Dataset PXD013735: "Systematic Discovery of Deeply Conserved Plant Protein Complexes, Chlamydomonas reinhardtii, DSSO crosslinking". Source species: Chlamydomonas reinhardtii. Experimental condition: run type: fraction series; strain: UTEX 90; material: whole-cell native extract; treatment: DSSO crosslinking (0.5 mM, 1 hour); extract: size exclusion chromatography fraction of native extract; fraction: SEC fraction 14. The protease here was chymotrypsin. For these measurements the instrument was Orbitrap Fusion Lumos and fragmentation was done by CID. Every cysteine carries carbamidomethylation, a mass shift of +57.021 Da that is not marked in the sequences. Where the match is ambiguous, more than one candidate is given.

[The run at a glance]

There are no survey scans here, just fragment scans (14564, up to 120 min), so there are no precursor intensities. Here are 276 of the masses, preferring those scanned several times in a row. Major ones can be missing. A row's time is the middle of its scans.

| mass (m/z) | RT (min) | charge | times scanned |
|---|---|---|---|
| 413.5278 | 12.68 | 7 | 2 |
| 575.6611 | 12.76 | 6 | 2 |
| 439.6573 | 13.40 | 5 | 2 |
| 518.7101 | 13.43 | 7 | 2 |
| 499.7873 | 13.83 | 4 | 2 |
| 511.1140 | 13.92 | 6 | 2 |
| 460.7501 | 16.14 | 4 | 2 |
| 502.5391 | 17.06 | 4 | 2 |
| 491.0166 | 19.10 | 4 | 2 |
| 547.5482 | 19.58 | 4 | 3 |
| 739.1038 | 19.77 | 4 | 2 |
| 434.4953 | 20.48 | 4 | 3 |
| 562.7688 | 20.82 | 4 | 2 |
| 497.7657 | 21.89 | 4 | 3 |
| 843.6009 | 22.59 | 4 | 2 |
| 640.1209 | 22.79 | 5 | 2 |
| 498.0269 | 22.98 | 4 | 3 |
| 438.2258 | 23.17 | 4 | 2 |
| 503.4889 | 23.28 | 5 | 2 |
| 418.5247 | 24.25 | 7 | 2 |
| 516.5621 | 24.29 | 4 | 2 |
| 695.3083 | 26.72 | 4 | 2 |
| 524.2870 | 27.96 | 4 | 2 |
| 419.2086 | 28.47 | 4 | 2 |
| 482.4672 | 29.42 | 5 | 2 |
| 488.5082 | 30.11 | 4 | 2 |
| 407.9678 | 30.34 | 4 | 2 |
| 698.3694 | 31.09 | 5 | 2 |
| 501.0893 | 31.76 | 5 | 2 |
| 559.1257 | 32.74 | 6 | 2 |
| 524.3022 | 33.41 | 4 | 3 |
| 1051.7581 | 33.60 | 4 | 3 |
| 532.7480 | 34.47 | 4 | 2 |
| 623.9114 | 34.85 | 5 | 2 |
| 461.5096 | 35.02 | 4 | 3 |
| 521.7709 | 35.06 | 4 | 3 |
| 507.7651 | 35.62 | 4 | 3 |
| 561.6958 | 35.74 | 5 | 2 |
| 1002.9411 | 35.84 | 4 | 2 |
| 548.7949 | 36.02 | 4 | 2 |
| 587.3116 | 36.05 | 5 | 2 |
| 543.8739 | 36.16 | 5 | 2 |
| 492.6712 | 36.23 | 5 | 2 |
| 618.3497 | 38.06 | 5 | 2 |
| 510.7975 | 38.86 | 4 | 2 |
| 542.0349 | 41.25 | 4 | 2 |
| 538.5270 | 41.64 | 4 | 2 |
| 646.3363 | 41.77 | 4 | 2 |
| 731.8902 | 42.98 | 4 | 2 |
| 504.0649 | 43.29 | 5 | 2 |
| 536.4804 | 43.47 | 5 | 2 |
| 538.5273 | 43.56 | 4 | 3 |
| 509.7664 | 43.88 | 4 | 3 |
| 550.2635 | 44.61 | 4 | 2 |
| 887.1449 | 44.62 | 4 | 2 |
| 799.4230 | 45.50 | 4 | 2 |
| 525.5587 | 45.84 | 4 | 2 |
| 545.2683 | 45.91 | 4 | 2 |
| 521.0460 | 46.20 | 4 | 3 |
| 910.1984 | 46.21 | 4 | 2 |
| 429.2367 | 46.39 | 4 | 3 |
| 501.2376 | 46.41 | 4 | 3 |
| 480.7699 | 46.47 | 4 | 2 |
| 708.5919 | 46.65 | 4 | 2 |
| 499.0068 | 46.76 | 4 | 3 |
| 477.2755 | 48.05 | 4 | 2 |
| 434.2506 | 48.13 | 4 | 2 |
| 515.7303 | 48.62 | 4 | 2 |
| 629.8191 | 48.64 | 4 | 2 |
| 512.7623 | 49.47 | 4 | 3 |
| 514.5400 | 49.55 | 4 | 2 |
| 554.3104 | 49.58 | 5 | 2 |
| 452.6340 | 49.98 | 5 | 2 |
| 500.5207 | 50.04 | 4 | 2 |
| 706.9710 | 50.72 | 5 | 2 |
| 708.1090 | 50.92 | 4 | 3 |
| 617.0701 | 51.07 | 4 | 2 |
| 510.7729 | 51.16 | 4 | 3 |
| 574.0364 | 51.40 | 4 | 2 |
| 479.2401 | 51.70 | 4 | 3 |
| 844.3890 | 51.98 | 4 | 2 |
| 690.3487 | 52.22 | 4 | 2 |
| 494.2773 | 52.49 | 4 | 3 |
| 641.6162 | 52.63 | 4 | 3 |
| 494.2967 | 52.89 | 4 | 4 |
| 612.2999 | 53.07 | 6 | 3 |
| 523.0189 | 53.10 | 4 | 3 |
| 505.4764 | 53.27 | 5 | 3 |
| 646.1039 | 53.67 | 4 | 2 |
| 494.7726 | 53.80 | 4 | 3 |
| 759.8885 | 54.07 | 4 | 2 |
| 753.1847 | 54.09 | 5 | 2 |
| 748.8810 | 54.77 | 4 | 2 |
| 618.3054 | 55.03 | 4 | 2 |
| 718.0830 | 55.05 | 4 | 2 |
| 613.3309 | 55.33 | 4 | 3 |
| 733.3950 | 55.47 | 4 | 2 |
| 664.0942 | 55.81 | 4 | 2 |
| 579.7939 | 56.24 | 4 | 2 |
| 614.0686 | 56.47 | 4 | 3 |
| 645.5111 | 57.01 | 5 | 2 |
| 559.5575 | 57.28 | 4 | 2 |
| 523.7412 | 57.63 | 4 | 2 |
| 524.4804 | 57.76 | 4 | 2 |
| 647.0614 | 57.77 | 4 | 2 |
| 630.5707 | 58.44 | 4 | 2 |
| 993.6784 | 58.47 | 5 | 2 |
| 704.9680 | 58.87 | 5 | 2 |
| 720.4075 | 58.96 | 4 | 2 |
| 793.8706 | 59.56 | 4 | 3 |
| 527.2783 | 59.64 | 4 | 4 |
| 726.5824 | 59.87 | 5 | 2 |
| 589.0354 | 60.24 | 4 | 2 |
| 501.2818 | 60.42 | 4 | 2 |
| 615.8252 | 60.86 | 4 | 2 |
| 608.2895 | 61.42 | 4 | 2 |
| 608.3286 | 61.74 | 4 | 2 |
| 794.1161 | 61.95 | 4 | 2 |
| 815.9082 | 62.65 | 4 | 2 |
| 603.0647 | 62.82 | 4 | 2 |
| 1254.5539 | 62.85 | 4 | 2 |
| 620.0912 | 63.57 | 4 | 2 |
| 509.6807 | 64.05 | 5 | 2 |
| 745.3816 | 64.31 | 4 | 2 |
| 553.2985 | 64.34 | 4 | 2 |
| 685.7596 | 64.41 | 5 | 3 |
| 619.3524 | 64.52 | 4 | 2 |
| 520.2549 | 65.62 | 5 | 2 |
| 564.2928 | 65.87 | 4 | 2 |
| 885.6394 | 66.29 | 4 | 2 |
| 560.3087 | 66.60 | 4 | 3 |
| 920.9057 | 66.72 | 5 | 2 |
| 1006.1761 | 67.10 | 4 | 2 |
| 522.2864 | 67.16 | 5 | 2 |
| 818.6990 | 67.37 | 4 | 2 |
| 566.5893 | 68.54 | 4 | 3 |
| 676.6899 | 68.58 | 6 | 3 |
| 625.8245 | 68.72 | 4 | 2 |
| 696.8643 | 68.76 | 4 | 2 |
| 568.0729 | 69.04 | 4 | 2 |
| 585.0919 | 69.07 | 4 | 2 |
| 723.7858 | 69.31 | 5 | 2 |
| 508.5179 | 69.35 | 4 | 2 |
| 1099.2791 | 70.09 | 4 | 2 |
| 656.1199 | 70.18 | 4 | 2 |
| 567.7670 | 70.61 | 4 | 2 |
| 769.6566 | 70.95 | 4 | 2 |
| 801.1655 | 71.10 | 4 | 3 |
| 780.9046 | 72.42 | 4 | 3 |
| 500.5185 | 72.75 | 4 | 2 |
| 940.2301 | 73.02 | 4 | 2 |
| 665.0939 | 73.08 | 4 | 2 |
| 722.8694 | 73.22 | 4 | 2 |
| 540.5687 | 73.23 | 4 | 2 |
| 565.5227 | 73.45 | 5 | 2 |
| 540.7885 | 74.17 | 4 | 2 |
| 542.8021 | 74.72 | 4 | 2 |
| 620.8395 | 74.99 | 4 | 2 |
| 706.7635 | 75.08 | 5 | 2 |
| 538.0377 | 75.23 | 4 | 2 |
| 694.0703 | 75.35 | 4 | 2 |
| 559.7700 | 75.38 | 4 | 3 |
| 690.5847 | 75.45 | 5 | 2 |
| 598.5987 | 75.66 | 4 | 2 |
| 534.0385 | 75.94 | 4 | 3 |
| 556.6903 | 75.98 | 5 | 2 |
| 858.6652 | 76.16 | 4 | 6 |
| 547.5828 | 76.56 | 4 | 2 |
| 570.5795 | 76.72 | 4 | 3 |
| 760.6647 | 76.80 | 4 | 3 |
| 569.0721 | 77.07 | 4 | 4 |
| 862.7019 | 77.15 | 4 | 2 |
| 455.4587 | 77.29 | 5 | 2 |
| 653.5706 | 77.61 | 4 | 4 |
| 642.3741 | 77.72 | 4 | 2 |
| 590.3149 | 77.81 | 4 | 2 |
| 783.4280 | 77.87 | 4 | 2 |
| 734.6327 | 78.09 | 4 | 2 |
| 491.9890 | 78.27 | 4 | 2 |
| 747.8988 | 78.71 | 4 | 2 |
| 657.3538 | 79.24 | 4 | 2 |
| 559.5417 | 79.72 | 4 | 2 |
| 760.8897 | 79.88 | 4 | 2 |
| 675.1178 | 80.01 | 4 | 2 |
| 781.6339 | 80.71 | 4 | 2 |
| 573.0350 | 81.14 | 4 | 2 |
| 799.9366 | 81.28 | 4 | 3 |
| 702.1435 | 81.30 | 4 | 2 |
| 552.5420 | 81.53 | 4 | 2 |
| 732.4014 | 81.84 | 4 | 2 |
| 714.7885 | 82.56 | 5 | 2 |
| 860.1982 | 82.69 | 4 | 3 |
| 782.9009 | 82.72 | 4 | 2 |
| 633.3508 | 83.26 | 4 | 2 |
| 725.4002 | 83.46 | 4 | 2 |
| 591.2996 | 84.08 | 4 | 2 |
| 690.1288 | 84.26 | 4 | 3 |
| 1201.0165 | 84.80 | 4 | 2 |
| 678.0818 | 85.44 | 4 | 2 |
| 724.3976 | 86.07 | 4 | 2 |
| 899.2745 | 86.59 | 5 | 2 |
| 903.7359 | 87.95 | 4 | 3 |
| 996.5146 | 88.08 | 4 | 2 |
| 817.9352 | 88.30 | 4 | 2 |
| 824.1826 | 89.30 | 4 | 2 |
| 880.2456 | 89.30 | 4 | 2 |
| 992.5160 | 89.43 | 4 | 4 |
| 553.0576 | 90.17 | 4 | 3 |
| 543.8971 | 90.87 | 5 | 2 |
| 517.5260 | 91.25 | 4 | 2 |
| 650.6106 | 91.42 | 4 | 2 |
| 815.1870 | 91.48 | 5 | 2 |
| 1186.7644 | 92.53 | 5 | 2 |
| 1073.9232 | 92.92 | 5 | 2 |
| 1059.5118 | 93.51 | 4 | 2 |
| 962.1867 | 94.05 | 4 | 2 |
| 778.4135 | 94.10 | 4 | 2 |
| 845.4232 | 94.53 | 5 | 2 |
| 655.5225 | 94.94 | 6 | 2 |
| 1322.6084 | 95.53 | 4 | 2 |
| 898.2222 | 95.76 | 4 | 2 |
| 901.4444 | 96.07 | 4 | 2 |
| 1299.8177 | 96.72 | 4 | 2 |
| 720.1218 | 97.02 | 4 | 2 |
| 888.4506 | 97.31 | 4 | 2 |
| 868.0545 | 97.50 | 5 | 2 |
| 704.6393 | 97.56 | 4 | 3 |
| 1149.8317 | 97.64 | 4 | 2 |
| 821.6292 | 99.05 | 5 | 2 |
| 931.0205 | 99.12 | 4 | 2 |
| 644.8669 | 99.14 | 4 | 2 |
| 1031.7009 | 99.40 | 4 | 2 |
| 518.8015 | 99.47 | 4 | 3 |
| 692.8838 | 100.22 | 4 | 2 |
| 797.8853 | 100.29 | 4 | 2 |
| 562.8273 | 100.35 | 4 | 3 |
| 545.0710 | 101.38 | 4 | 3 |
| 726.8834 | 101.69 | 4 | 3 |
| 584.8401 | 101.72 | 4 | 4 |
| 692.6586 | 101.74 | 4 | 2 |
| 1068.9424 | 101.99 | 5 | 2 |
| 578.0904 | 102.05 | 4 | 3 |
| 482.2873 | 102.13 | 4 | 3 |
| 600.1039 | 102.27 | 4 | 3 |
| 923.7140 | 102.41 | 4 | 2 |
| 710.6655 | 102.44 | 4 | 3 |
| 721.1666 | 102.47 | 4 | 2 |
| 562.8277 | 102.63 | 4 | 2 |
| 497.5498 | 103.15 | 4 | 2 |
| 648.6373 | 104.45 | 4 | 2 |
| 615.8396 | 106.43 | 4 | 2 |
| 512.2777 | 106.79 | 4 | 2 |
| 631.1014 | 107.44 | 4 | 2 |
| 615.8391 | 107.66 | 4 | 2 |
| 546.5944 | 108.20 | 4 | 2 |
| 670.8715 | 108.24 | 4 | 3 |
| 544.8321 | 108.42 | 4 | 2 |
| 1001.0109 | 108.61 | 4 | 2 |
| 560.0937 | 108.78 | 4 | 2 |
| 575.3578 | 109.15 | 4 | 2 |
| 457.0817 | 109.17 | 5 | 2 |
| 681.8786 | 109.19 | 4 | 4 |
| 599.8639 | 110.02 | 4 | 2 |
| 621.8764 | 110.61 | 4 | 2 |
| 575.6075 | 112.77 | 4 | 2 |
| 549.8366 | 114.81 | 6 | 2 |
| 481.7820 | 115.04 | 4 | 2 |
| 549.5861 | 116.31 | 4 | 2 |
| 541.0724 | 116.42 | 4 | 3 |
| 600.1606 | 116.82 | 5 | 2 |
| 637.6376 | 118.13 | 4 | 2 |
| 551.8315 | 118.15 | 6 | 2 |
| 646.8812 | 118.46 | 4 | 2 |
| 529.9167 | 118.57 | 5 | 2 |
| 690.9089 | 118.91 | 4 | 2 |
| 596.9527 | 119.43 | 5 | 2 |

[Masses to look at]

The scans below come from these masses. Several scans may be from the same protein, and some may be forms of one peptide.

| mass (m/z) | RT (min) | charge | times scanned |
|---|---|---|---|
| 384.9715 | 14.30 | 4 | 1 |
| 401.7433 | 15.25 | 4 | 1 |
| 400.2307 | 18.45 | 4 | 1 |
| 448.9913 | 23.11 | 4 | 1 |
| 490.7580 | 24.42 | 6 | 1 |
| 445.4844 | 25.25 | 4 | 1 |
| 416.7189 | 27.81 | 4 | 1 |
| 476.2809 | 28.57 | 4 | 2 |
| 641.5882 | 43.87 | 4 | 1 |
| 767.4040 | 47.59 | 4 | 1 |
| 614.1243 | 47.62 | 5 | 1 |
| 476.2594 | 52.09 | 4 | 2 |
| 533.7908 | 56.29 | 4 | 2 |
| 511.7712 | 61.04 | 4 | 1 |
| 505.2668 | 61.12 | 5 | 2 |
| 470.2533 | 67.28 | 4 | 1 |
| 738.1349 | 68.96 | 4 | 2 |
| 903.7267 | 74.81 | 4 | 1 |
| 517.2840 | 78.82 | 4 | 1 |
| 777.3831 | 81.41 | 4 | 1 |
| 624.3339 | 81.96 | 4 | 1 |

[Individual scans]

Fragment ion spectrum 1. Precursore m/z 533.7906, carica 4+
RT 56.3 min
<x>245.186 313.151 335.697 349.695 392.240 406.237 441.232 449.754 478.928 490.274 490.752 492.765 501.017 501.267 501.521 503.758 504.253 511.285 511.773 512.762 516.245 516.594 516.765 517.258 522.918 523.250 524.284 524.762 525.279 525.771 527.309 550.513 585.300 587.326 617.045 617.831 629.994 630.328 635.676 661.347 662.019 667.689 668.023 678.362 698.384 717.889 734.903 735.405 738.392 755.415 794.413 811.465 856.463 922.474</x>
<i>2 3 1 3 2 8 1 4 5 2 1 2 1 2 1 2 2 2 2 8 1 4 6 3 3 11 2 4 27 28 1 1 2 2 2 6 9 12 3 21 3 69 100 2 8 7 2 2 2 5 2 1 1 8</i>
Top hit: IRGEEIISGAQRVHDPELL 90%
Source protein: aspartate--tRNA ligase (CHLRE_06g279150v5, A8J1X8)
Annotated peaks:
245.186: y2
349.695: b6²⁺
406.237: b7²⁺
441.232: y12³⁺
449.754: b8²⁺
478.928: y13³⁺
585.300: b5
617.831: y11²⁺
629.994: b17³⁺
630.328: b17³⁺+i
661.347: y12²⁺
667.689: b18³⁺
668.023: b18³⁺+i
698.384: b6
717.889: y13²⁺
811.465: b7

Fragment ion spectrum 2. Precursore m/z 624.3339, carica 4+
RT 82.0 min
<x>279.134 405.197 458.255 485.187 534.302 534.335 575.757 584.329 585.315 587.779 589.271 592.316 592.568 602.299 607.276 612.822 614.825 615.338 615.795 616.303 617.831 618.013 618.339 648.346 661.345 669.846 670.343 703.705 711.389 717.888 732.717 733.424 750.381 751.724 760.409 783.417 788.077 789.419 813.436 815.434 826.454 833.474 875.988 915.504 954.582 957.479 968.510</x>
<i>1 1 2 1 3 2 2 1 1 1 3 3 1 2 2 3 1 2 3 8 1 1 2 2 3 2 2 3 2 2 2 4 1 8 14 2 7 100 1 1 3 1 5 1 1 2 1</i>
Top hit: DVFIRGEEIISGAQRVHDPELL isolated at M+1 90%
Source protein: aspartate--tRNA ligase (CHLRE_06g279150v5, A8J1X8)
Annotated peaks:
617.831: y11²⁺
661.345: y12²⁺
711.389: y19³⁺
717.888: y13²⁺
750.381: b20³⁺
760.409: y20³⁺
788.077: b21³⁺

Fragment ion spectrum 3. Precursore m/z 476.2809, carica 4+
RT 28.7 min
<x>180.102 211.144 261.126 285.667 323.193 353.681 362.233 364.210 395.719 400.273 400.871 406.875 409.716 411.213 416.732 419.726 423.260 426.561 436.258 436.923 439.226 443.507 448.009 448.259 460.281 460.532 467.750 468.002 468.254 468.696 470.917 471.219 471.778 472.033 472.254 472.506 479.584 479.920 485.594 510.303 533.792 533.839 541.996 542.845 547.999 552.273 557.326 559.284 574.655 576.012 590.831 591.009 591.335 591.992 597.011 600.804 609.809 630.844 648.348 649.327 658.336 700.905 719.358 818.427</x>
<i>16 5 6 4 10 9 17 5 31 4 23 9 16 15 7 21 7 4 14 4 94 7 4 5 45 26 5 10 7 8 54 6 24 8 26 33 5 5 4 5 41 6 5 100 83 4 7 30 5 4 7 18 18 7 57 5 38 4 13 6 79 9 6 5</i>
Top hit: LM(ox)IKGCVPGTKKRAITL 99%
Source protein: Uncharacterized protein (CHLRE_10g417700v5, A8ID84)
Annotated peaks:
261.126: b2
362.233: y10³⁺
409.716: b7²⁺
448.009: y16⁴⁺
448.259: y16⁴⁺+i
460.281: precursor-CH4SO⁴⁺
460.532: precursor-CH4SO⁴⁺+i
471.778: precursor-H2O⁴⁺
472.033: precursor-H2O⁴⁺+i
510.303: y14³⁺
533.839: y10-H2O²⁺
542.845: y10²⁺
547.999: y15³⁺
557.326: b15³⁺
591.009: b16³⁺
597.011: y16³⁺
700.905: y13²⁺
719.358: b6
818.427: b7

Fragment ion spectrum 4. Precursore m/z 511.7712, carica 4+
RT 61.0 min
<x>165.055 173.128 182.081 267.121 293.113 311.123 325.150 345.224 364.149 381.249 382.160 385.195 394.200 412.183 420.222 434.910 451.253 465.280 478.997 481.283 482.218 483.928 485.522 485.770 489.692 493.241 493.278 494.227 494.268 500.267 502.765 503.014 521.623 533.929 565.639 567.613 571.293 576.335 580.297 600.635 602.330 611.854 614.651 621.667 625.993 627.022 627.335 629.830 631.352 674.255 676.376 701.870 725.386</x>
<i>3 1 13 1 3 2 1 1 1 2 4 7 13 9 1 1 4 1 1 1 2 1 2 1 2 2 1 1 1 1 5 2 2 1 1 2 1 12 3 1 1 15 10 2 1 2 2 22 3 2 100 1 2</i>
Top hit: no confident match

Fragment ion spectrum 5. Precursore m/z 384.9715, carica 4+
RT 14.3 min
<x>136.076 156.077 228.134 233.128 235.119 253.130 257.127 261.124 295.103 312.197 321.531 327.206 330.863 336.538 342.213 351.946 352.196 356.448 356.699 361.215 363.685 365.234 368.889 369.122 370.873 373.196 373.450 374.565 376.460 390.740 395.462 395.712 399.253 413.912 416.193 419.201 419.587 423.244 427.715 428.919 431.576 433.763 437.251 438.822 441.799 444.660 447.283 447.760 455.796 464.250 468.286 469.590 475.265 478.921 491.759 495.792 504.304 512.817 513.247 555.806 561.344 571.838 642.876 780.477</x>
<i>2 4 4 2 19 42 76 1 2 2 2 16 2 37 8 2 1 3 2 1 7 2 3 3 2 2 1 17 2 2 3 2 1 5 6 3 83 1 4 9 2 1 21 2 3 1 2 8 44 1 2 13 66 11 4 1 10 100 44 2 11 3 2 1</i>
Top hit: INAKKAKGVNPYPH 99%
Source protein: Lysine--tRNA ligase (CHLRE_03g160500v5, A8J7C8)
Annotated peaks:
136.076: immonium Y
156.077: y1
228.134: b2
233.128: internal PY-CO
235.119: y2-H2O
253.130: y2
257.127: y4²⁺
261.124: internal PY
342.213: b10³⁺
356.699: y13⁴⁺
363.685: y6²⁺
370.873: y10³⁺
374.565: b11³⁺
416.193: y3
428.919: b12³⁺
437.251: y12³⁺
447.283: b9-NH3²⁺
455.796: b9²⁺
475.265: y13³⁺
491.759: y9²⁺
504.304: b10-NH3²⁺
512.817: b10²⁺
513.247: y4
555.806: y10²⁺
561.344: b11²⁺
642.876: b12²⁺

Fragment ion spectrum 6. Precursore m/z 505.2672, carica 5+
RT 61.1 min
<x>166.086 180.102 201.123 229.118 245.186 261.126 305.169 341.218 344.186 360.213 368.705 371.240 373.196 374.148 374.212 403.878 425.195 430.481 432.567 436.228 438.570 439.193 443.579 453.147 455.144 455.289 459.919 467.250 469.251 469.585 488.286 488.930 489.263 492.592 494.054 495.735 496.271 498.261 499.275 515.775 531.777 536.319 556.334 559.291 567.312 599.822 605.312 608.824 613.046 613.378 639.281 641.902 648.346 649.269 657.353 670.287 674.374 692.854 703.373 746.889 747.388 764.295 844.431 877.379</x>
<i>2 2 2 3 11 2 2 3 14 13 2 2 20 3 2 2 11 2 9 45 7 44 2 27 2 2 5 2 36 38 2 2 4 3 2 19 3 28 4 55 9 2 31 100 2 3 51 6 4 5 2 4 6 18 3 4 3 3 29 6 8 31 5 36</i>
Top hit: RTRFPQFEFPVSPGKPGQRSGF 90%
Source protein: Phosphoglycerate mutase (CHLRE_06g293150v5, A0A2K3DQE1)
Annotated peaks:
166.086: y1
344.186: y10³⁺
373.196: y11³⁺
403.878: b9³⁺
436.228: b10³⁺
438.570: y13³⁺
469.251: b11³⁺
469.585: b11³⁺+i
498.261: b12³⁺
515.775: y10²⁺
531.777: b8²⁺
559.291: y11²⁺
599.822: y12-H2O²⁺
605.312: b9²⁺
608.824: y12²⁺
648.346: y13-H2O²⁺
657.353: y13²⁺
703.373: b11²⁺
746.889: b12²⁺
747.388: b12²⁺+i

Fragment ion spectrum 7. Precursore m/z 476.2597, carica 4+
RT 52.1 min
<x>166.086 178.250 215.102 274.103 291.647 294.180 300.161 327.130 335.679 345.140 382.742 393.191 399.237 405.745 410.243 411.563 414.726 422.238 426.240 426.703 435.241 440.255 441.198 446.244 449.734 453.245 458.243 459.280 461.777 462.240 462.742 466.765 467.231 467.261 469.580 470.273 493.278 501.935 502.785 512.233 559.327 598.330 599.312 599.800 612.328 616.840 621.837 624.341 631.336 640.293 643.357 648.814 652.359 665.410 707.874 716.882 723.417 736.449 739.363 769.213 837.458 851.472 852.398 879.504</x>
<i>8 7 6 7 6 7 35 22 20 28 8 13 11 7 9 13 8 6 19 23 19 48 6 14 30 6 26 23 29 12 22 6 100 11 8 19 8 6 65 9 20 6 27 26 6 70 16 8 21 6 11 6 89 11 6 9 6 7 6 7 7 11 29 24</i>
Top hit: KAAQAEADLINGRERLF 99%
Source protein: Dynein axonemal heavy chain 7 (CHLRE_02g141606v5, A0A2K3E486)
Annotated peaks:
166.086: y1
291.647: b6-NH3²⁺
300.161: b6²⁺
335.679: b7²⁺
393.191: b8²⁺
399.237: b4
411.563: y10³⁺
435.241: y11³⁺
446.244: y7²⁺
449.734: b9²⁺
453.245: b5-NH3
470.273: b5
501.935: y13³⁺
502.785: y8²⁺
559.327: y9²⁺
599.312: b6
616.840: y10²⁺
643.357: y11-H2O²⁺
652.359: y11²⁺
707.874: y12-H2O²⁺
716.882: y12²⁺

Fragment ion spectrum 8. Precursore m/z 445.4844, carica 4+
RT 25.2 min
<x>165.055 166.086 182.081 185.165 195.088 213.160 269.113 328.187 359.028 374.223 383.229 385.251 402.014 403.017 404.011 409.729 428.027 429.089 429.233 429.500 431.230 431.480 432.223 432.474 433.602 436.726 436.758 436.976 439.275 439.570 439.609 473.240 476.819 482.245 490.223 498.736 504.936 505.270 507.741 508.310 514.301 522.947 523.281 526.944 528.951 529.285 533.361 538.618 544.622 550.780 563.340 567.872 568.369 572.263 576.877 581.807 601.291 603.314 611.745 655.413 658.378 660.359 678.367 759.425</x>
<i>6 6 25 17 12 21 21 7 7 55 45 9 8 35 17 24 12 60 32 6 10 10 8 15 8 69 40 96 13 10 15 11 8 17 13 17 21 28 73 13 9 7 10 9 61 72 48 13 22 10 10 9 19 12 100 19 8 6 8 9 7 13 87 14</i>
Top hit: GHGRFQTTEEKLKTF 90%
Source protein: Uncharacterized protein (CHLRE_10g417700v5, A8ID84)
Annotated peaks:
166.086: y1
195.088: b2
374.223: y6-H2O²⁺
383.229: y6²⁺
431.230: y14⁴⁺
431.480: y14⁴⁺+i
498.736: b9-H2O²⁺
504.936: b13³⁺
505.270: b13³⁺+i
507.741: b9²⁺
508.310: y4
528.951: y13³⁺
529.285: y13³⁺+i
538.618: b14³⁺
572.263: b10²⁺

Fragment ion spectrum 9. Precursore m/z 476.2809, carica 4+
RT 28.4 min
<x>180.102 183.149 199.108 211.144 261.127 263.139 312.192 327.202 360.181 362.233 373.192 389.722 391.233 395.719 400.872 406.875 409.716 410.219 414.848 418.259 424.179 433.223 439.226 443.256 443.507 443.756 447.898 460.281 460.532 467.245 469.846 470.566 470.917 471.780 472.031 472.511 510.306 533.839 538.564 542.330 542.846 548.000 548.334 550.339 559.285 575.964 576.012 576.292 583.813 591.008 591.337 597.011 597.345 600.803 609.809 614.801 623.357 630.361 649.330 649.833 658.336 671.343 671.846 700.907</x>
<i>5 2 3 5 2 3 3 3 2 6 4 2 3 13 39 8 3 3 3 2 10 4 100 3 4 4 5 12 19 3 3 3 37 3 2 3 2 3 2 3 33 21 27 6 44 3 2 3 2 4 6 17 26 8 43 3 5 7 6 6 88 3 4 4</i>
The same precursor as scan 3 and at about the same time. Recurring here: scan 3's b7²⁺, b16³⁺, y10²⁺, y10³⁺, y13²⁺, y14³⁺, y15³⁺ and y16³⁺.
Top hit: LM(ox)IKGCVPGTKKRAITL 90%
Source protein: Uncharacterized protein (CHLRE_10g417700v5, A8ID84)
Annotated peaks:
261.127: b2
360.181: b6²⁺
362.233: y10³⁺
409.716: b7²⁺
460.281: precursor-CH4SO⁴⁺
460.532: precursor-CH4SO⁴⁺+i
471.780: precursor-H2O⁴⁺
472.031: precursor-H2O⁴⁺+i
510.306: y14³⁺
533.839: y10-H2O²⁺
542.846: y10²⁺
548.000: y15³⁺
548.334: y15³⁺+i
591.008: b16³⁺
591.337: b16³⁺+i
597.011: y16³⁺
597.345: y16³⁺+i
700.907: y13²⁺

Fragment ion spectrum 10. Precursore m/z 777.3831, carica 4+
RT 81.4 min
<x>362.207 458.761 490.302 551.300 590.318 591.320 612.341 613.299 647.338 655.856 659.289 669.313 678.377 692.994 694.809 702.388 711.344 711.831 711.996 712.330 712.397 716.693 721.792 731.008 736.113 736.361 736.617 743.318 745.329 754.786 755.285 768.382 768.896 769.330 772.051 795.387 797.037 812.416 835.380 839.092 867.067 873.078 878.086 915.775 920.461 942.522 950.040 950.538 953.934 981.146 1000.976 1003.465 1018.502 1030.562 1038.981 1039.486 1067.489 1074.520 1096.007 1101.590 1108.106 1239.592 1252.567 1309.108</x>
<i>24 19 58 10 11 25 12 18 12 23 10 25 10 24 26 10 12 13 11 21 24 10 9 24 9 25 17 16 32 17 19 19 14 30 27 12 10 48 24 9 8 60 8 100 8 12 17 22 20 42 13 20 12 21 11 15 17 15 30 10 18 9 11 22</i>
Top hit: RAERETVVDGFGPDDDFVAGGPTDIKPVF 90%
Source protein: RNA helicase (CHLRE_12g539100v5, A0A2K3D5D3)
Annotated peaks:
362.207: y3
458.761: y8²⁺
490.302: y4
551.300: y11²⁺
669.313: b18³⁺
692.994: b19³⁺
711.996: b20³⁺
712.330: b20³⁺+i
731.008: b21³⁺
797.037: b23³⁺
835.380: b24³⁺
873.078: b25³⁺
915.775: b26³⁺
953.934: b17²⁺
981.146: b28³⁺
1003.465: b18²⁺
1030.562: y10
1038.981: b19²⁺
1039.486: b19²⁺+i
1067.489: b20²⁺
1096.007: b21²⁺
1101.590: y11
1252.567: b24²⁺
1309.108: b25²⁺

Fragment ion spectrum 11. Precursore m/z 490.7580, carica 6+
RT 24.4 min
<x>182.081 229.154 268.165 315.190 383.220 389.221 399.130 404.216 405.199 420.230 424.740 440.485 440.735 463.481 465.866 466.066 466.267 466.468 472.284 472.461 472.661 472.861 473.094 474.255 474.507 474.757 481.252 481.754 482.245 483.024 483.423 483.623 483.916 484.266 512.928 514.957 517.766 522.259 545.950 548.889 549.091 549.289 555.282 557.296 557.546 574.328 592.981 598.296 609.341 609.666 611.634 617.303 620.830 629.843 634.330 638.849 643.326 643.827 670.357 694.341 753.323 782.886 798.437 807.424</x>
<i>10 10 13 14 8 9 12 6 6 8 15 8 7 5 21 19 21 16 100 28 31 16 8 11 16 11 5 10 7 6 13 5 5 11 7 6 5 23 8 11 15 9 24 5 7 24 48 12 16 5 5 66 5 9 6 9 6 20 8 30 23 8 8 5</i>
Top hit: AQVHNECKRGDIVGVEGFPGKSKKGEL 55%
Source protein: Lysine--tRNA ligase (CHLRE_03g160500v5, A8J7C8), if the peptide is right
Annotated peaks:
315.190: y9³⁺
383.220: y11³⁺
472.284: y9²⁺
522.259: b14³⁺
555.282: b15³⁺
574.328: y11²⁺
598.296: b16³⁺
617.303: b17³⁺
629.843: y12-H2O²⁺
638.849: y12²⁺
782.886: b14²⁺

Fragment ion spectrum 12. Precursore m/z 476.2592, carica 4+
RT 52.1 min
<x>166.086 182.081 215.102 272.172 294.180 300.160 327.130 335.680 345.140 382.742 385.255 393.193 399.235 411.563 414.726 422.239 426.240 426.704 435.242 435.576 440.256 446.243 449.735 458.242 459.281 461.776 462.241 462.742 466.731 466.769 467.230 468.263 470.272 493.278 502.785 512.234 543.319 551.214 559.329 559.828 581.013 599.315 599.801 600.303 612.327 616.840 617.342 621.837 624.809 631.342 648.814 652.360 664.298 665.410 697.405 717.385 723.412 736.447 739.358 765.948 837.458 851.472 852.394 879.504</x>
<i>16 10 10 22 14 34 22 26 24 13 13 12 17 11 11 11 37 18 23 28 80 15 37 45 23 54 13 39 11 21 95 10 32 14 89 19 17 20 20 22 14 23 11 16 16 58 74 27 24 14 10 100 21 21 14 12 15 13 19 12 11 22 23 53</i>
Same precursor as scan 7 and at about the same time. The peaks in common include scan 7's y1, y7²⁺, y8²⁺, y9²⁺, y10²⁺, y10³⁺, y11²⁺ and y11³⁺.
Top hit: KAAQAEADLINGRERLF 99%
Source protein: Dynein axonemal heavy chain 7 (CHLRE_02g141606v5, A0A2K3E486)
Annotated peaks:
166.086: y1
300.160: b6²⁺
335.680: b7²⁺
393.193: b8²⁺
399.235: b4
411.563: y10³⁺
435.242: y11³⁺
435.576: y11³⁺+i
446.243: y7²⁺
449.735: b9²⁺
470.272: b5
502.785: y8²⁺
559.329: y9²⁺
559.828: y9²⁺+i
599.315: b6
616.840: y10²⁺
617.342: y10²⁺+i
652.360: y11²⁺

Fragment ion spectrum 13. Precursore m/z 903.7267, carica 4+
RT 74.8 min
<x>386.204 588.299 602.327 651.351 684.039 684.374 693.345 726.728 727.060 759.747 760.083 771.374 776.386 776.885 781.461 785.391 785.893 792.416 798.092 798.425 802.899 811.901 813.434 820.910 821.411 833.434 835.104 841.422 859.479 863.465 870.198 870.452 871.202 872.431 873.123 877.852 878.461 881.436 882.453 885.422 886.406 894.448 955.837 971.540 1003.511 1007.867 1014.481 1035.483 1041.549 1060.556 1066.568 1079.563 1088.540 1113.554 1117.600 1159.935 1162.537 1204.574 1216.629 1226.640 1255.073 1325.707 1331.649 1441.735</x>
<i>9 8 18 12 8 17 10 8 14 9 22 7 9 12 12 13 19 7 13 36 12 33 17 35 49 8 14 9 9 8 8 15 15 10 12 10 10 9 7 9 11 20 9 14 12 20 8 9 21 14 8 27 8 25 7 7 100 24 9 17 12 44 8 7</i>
Top hit: unassigned

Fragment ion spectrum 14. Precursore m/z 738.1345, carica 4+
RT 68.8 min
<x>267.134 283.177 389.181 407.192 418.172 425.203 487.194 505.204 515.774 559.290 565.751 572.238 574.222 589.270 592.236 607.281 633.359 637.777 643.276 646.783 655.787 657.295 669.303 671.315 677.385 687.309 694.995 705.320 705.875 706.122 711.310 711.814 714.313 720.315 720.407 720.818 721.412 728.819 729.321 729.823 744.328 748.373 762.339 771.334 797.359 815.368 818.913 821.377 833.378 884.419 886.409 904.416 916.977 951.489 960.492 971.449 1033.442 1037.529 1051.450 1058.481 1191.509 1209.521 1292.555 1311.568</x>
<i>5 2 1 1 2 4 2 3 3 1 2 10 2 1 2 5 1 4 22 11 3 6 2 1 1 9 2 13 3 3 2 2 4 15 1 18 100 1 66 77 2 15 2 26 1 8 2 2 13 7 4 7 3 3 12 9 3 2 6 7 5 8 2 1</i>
Against scan 6, this peptide measures about 427.21 Da heavier. The peaks in common include scan 6's y10²⁺ and y11²⁺. Moved by the same mass, divided by the ion's charge: that scan's b9²⁺ to 818.913 (b13²⁺ here), b11²⁺ to 916.977 (b15²⁺ here), b12²⁺ to 960.492 (b16²⁺ here).
Top hit: EQGLRTRFPQFEFPVSPGKPGQRSGF 60%
Source protein: Phosphoglycerate mutase (CHLRE_06g293150v5, A0A2K3DQE1), if the peptide is right
Annotated peaks:
515.774: y10²⁺
559.290: y11²⁺
705.875: y25⁴⁺
706.122: y25⁴⁺+i
748.373: y7
818.913: b13²⁺
916.977: b15²⁺
951.489: b16-H2O²⁺
960.492: b16²⁺
1037.529: b18²⁺

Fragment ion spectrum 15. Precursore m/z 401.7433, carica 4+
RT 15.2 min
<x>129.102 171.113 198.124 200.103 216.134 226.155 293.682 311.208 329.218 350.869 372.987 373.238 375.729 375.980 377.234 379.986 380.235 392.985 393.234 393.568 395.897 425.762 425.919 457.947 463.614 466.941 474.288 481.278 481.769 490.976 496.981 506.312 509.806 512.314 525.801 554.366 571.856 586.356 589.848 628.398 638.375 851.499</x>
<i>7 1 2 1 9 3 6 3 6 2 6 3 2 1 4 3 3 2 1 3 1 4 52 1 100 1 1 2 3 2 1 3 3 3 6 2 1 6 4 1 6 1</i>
Top hit: SKIPKAQPPAPKKVD 99%
Source protein: Reticulon-like protein (CHLRE_06g308950v5, A0A2K3DRI8)
Annotated peaks:
198.124: b2-H2O
200.103: internal AQ
216.134: b2
226.155: internal PK
293.682: y5²⁺
311.208: b3-H2O
329.218: b3
350.869: y10³⁺
377.234: b7²⁺
379.986: y14⁴⁺
380.235: y14⁴⁺+i
393.568: y11³⁺
425.762: b8²⁺
425.919: y12³⁺
463.614: y13³⁺
474.288: b9²⁺
481.278: y9-H2O²⁺
481.769: y9-NH3²⁺
490.976: b14³⁺
506.312: y14³⁺
509.806: b10²⁺
525.801: y10²⁺
554.366: b5
586.356: y5
589.848: y11²⁺
638.375: y12²⁺
851.499: y8

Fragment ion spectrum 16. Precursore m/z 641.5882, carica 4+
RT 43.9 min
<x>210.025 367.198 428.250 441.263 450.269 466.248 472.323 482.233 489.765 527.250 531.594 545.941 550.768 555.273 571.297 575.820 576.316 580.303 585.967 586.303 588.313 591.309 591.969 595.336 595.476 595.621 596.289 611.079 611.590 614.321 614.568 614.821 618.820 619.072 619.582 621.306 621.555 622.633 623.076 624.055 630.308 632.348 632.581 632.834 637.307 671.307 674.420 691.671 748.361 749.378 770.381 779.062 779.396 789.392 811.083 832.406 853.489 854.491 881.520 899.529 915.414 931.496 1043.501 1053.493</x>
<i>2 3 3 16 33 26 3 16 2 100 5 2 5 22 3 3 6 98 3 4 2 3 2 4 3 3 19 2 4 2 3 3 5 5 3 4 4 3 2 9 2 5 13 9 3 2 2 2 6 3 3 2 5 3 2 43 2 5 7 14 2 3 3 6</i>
Top hit: LVKLCEQHNVNCPAPQTTARLL isolated at M+1 90%
Source protein: Lysine--tRNA ligase (CHLRE_03g160500v5, A8J7C8)
Annotated peaks:
441.263: y8-H2O²⁺
450.269: y8²⁺
472.323: y4
531.594: b13³⁺
555.273: b14³⁺
630.308: b16³⁺
674.420: y6
748.361: b12²⁺
811.083: b21³⁺
832.406: b14²⁺
881.520: y8-H2O
899.529: y8

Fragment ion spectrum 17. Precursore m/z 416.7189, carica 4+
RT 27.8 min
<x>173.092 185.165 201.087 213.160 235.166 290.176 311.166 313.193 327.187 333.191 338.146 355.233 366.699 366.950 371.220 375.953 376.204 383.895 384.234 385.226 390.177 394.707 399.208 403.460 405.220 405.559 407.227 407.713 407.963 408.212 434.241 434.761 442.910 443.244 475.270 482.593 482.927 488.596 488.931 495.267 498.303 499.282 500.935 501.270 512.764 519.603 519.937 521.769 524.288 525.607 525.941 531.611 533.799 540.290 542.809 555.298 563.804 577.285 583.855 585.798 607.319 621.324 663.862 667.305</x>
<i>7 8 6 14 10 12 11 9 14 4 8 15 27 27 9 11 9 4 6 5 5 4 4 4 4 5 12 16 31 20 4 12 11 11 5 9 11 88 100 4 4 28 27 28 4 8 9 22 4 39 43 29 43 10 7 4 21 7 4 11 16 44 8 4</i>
Top hit: AEHLSEEVKRRFY 99%
Source protein: Uncharacterized protein (CHLRE_10g417700v5, A8ID84)
Annotated peaks:
173.092: a2
201.087: b2
290.176: y6³⁺
333.191: y7³⁺
338.146: b3
366.699: y11⁴⁺
366.950: y11⁴⁺+i
376.204: y8³⁺
385.226: y5²⁺
405.220: y9³⁺
434.761: y6²⁺
442.910: y10³⁺
443.244: y10³⁺+i
488.596: y11³⁺
488.931: y11³⁺+i
499.282: y7²⁺
531.611: y12³⁺
563.804: y8²⁺
607.319: y9²⁺
663.862: y10²⁺
667.305: b6

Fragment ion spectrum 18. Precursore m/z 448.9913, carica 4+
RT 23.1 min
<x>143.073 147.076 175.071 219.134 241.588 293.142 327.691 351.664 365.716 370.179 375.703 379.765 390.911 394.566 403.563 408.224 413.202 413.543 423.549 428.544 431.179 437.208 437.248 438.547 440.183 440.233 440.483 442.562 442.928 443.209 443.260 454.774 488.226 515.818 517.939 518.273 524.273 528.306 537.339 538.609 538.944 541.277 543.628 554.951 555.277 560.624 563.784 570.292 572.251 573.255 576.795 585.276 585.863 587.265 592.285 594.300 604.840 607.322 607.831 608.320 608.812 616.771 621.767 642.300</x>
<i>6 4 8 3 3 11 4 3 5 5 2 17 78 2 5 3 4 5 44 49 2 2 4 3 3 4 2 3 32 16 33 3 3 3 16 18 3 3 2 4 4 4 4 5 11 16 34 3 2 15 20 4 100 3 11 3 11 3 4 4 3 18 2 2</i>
Top hit: IQERASKQLPGPGQHF 90%
Source protein: Phosphoglycerate mutase (CHLRE_06g293150v5, A0A2K3DQE1)
Annotated peaks:
293.142: y5²⁺
370.179: y7²⁺
403.563: b11³⁺
488.226: y4
517.939: y14³⁺
518.273: y14³⁺+i
560.624: y15³⁺
585.276: y5
604.840: b11²⁺
642.300: y6

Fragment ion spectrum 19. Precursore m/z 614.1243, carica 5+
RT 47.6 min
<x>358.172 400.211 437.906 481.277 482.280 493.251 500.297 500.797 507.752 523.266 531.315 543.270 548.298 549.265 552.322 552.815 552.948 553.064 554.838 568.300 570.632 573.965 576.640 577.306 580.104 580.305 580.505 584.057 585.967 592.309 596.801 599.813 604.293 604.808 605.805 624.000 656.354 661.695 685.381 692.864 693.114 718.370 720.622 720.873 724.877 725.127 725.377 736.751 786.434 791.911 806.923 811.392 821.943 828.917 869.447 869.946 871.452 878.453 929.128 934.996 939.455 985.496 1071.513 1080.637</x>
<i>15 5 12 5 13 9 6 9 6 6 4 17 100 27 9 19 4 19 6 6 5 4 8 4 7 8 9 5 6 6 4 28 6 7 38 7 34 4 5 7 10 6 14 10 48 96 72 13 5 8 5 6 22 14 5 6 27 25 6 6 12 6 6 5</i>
Top hit: AVQEGNGKTRTQTLDGVIIAAHGADSSRTL 60%
Source protein: Uncharacterized protein (CHLRE_17g734450v5, A8IW44), if the peptide is right
Annotated peaks:
400.211: y12³⁺
437.906: y13³⁺
507.752: y10²⁺
543.270: y11²⁺
552.948: b16³⁺
580.104: y28⁵⁺
580.305: y28⁵⁺+i
580.505: y28⁵⁺+2i
585.967: b17³⁺
599.813: y12²⁺
656.354: y13²⁺
791.911: y16²⁺
828.917: b16²⁺
869.447: b17-H2O²⁺
869.946: b17-NH3²⁺
878.453: b17²⁺
934.996: b18²⁺

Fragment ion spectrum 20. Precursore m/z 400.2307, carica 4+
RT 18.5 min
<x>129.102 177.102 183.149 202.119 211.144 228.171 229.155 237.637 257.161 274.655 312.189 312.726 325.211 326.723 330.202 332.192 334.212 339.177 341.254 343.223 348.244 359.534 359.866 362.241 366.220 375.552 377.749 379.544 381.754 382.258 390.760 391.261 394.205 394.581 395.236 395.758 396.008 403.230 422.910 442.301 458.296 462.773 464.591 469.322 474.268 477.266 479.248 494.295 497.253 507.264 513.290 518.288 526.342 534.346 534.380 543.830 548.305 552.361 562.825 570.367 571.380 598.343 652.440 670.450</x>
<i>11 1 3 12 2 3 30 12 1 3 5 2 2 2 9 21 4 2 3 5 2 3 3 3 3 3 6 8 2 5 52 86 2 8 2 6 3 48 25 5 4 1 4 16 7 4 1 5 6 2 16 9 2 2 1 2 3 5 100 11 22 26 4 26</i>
Top hit: KEVVGVRAADVAAGKQ 90%
Source protein: Uncharacterized protein (CHLRE_17g734450v5, A8IW44)
Annotated peaks:
202.119: y4²⁺
237.637: y5²⁺
257.161: y2-H2O
332.192: y3
375.552: b11³⁺
403.230: y4
422.910: b13³⁺
474.268: y5
513.290: b10²⁺
562.825: b11²⁺
598.343: b12²⁺

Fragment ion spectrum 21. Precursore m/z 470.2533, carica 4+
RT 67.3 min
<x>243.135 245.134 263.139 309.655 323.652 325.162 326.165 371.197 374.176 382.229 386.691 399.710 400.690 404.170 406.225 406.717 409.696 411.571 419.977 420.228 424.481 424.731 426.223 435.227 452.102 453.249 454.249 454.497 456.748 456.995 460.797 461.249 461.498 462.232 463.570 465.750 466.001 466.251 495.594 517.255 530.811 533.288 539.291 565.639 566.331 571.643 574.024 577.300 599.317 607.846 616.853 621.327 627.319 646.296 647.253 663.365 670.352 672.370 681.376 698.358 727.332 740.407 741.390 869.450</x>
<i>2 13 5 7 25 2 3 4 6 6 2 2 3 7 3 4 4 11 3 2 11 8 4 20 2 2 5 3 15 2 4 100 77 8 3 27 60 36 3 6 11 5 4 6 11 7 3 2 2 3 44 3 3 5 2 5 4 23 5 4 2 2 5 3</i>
Top hit: SRCLETATRALKDLPF 90%
Source protein: Phosphoglycerate mutase (CHLRE_06g293150v5, A0A2K3DQE1)
Annotated peaks:
263.139: y2
323.652: b5²⁺
374.176: b6²⁺
400.690: b7-H2O²⁺
404.170: b3
409.696: b7²⁺
411.571: y11³⁺
465.750: precursor-H2O⁴⁺
466.001: precursor-NH3⁴⁺
466.251: precursor-NH3⁴⁺+i
517.255: b4
530.811: y9²⁺
539.291: b14³⁺
566.331: y10²⁺
571.643: b15³⁺
607.846: y11-H2O²⁺
616.853: y11²⁺
621.327: b11-H2O²⁺
646.296: b5
672.370: y12-H2O²⁺
681.376: y12²⁺

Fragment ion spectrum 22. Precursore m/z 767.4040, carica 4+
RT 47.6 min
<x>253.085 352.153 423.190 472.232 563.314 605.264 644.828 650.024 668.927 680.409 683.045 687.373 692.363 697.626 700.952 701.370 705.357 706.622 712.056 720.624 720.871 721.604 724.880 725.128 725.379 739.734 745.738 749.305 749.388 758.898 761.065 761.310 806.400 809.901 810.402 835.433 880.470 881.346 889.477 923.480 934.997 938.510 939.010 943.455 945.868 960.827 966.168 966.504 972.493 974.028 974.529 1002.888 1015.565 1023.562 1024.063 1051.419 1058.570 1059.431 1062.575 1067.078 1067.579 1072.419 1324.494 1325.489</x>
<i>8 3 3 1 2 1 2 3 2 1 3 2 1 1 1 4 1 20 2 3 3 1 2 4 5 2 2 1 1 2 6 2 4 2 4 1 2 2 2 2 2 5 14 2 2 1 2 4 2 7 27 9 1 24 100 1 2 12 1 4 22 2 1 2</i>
Top hit: AVQEGNGKTRTQTLDGVIIAAHGADSSRTL 90%
Source protein: Uncharacterized protein (CHLRE_17g734450v5, A8IW44)
Annotated peaks:
472.232: y9²⁺
563.314: y5
724.880: y28⁴⁺
725.128: y28⁴⁺+i
725.379: y28⁴⁺+2i
749.388: y7
806.400: y8
835.433: b25³⁺
880.470: y26³⁺
923.480: y27³⁺
934.997: b18²⁺
943.455: y9
966.168: y28³⁺
966.504: y28³⁺+i
1062.575: b21²⁺

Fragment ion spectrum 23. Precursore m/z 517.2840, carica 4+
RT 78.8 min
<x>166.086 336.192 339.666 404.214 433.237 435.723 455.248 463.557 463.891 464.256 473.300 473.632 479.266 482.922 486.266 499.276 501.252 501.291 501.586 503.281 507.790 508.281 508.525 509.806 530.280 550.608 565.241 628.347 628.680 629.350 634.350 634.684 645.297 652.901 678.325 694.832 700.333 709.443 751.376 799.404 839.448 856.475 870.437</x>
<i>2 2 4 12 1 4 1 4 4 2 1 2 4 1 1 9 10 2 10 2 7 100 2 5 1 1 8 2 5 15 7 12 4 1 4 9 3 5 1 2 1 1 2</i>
Top hit: RQRYLDLIANSDVRSIF 40%
Source protein: Lysine--tRNA ligase (CHLRE_03g160500v5, A8J7C8), if the peptide is right
Annotated peaks:
166.086: y1
464.256: b7-H2O²⁺
634.350: b16³⁺
634.684: b16³⁺+i

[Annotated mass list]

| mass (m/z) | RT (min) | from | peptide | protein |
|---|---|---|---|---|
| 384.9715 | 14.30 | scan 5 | INAKKAKGVNPYPH | Lysine--tRNA ligase (A8J7C8) |
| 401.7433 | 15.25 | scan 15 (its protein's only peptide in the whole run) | SKIPKAQPPAPKKVD | Reticulon-like protein (A0A2K3DRI8) (rests on one peptide) |
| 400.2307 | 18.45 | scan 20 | KEVVGVRAADVAAGKQ | Uncharacterized protein (A8IW44) |
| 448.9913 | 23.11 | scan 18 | IQERASKQLPGPGQHF | Phosphoglycerate mutase (A0A2K3DQE1) |
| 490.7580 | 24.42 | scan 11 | AQVHNECKRGDIVGVEGFPGKSKKGEL (uncertain) | Lysine--tRNA ligase (A8J7C8), if the peptide is right |
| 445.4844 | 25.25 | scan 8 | GHGRFQTTEEKLKTF | Uncharacterized protein (A8ID84) |
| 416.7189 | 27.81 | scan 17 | AEHLSEEVKRRFY | Uncharacterized protein (A8ID84) |
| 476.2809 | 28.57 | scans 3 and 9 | LM(ox)IKGCVPGTKKRAITL | Uncharacterized protein (A8ID84) |
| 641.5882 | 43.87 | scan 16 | LVKLCEQHNVNCPAPQTTARLL isolated at M+1 | Lysine--tRNA ligase (A8J7C8) |
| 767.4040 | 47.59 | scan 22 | AVQEGNGKTRTQTLDGVIIAAHGADSSRTL | Uncharacterized protein (A8IW44) |
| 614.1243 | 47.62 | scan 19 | AVQEGNGKTRTQTLDGVIIAAHGADSSRTL (uncertain) | Uncharacterized protein (A8IW44), if the peptide is right |
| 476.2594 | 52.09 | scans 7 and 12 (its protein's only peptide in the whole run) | KAAQAEADLINGRERLF | Dynein axonemal heavy chain 7 (A0A2K3E486) (rests on one peptide) |
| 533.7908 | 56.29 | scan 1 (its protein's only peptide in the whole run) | IRGEEIISGAQRVHDPELL | aspartate--tRNA ligase (A8J1X8) (rests on one peptide) |
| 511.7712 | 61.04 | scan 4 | unlabelled | - |
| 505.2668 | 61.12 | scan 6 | RTRFPQFEFPVSPGKPGQRSGF | Phosphoglycerate mutase (A0A2K3DQE1) |
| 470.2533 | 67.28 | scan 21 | SRCLETATRALKDLPF | Phosphoglycerate mutase (A0A2K3DQE1) |
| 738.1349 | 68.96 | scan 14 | EQGLRTRFPQFEFPVSPGKPGQRSGF (uncertain) | Phosphoglycerate mutase (A0A2K3DQE1), if the peptide is right |
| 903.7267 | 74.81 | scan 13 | unlabelled | - |
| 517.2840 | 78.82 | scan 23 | RQRYLDLIANSDVRSIF (only a guess) | Lysine--tRNA ligase (A8J7C8), if the peptide is right |
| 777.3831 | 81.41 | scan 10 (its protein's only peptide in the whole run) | RAERETVVDGFGPDDDFVAGGPTDIKPVF | RNA helicase (A0A2K3D5D3) (rests on one peptide) |
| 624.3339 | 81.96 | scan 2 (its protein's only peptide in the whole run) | DVFIRGEEIISGAQRVHDPELL isolated at M+1 | aspartate--tRNA ligase (A8J1X8) (rests on one peptide) |

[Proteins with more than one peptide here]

- Scans 1 and 2: 2 peptides of aspartate--tRNA ligase (CHLRE_06g279150v5, A8J1X8). These scans cover residues 461-482 of its 545 residues.
- Scans 3, 8, 9 and 17: 3 peptides of Uncharacterized protein (CHLRE_10g417700v5, A8ID84). These scans cover residues 107-119, 323-339 and 367-381 of its 386 residues.
- Scans 5 and 16: 2 peptides of Lysine--tRNA ligase (CHLRE_03g160500v5, A8J7C8). These scans cover residues 91-104 and 429-450 of its 591 residues. Scans 11 and 23 may belong here too.
- Scans 6, 18 and 21: 3 peptides of Phosphoglycerate mutase (CHLRE_06g293150v5, A0A2K3DQE1). These scans cover residues 61-76, 183-198 and 244-265 of its 350 residues. Scan 14 may belong here too.
- Scans 20 and 22: 2 peptides of Uncharacterized protein (CHLRE_17g734450v5, A8IW44). These scans cover residues 57-86 and 138-153 of its 153 residues. Scan 19 may belong here too.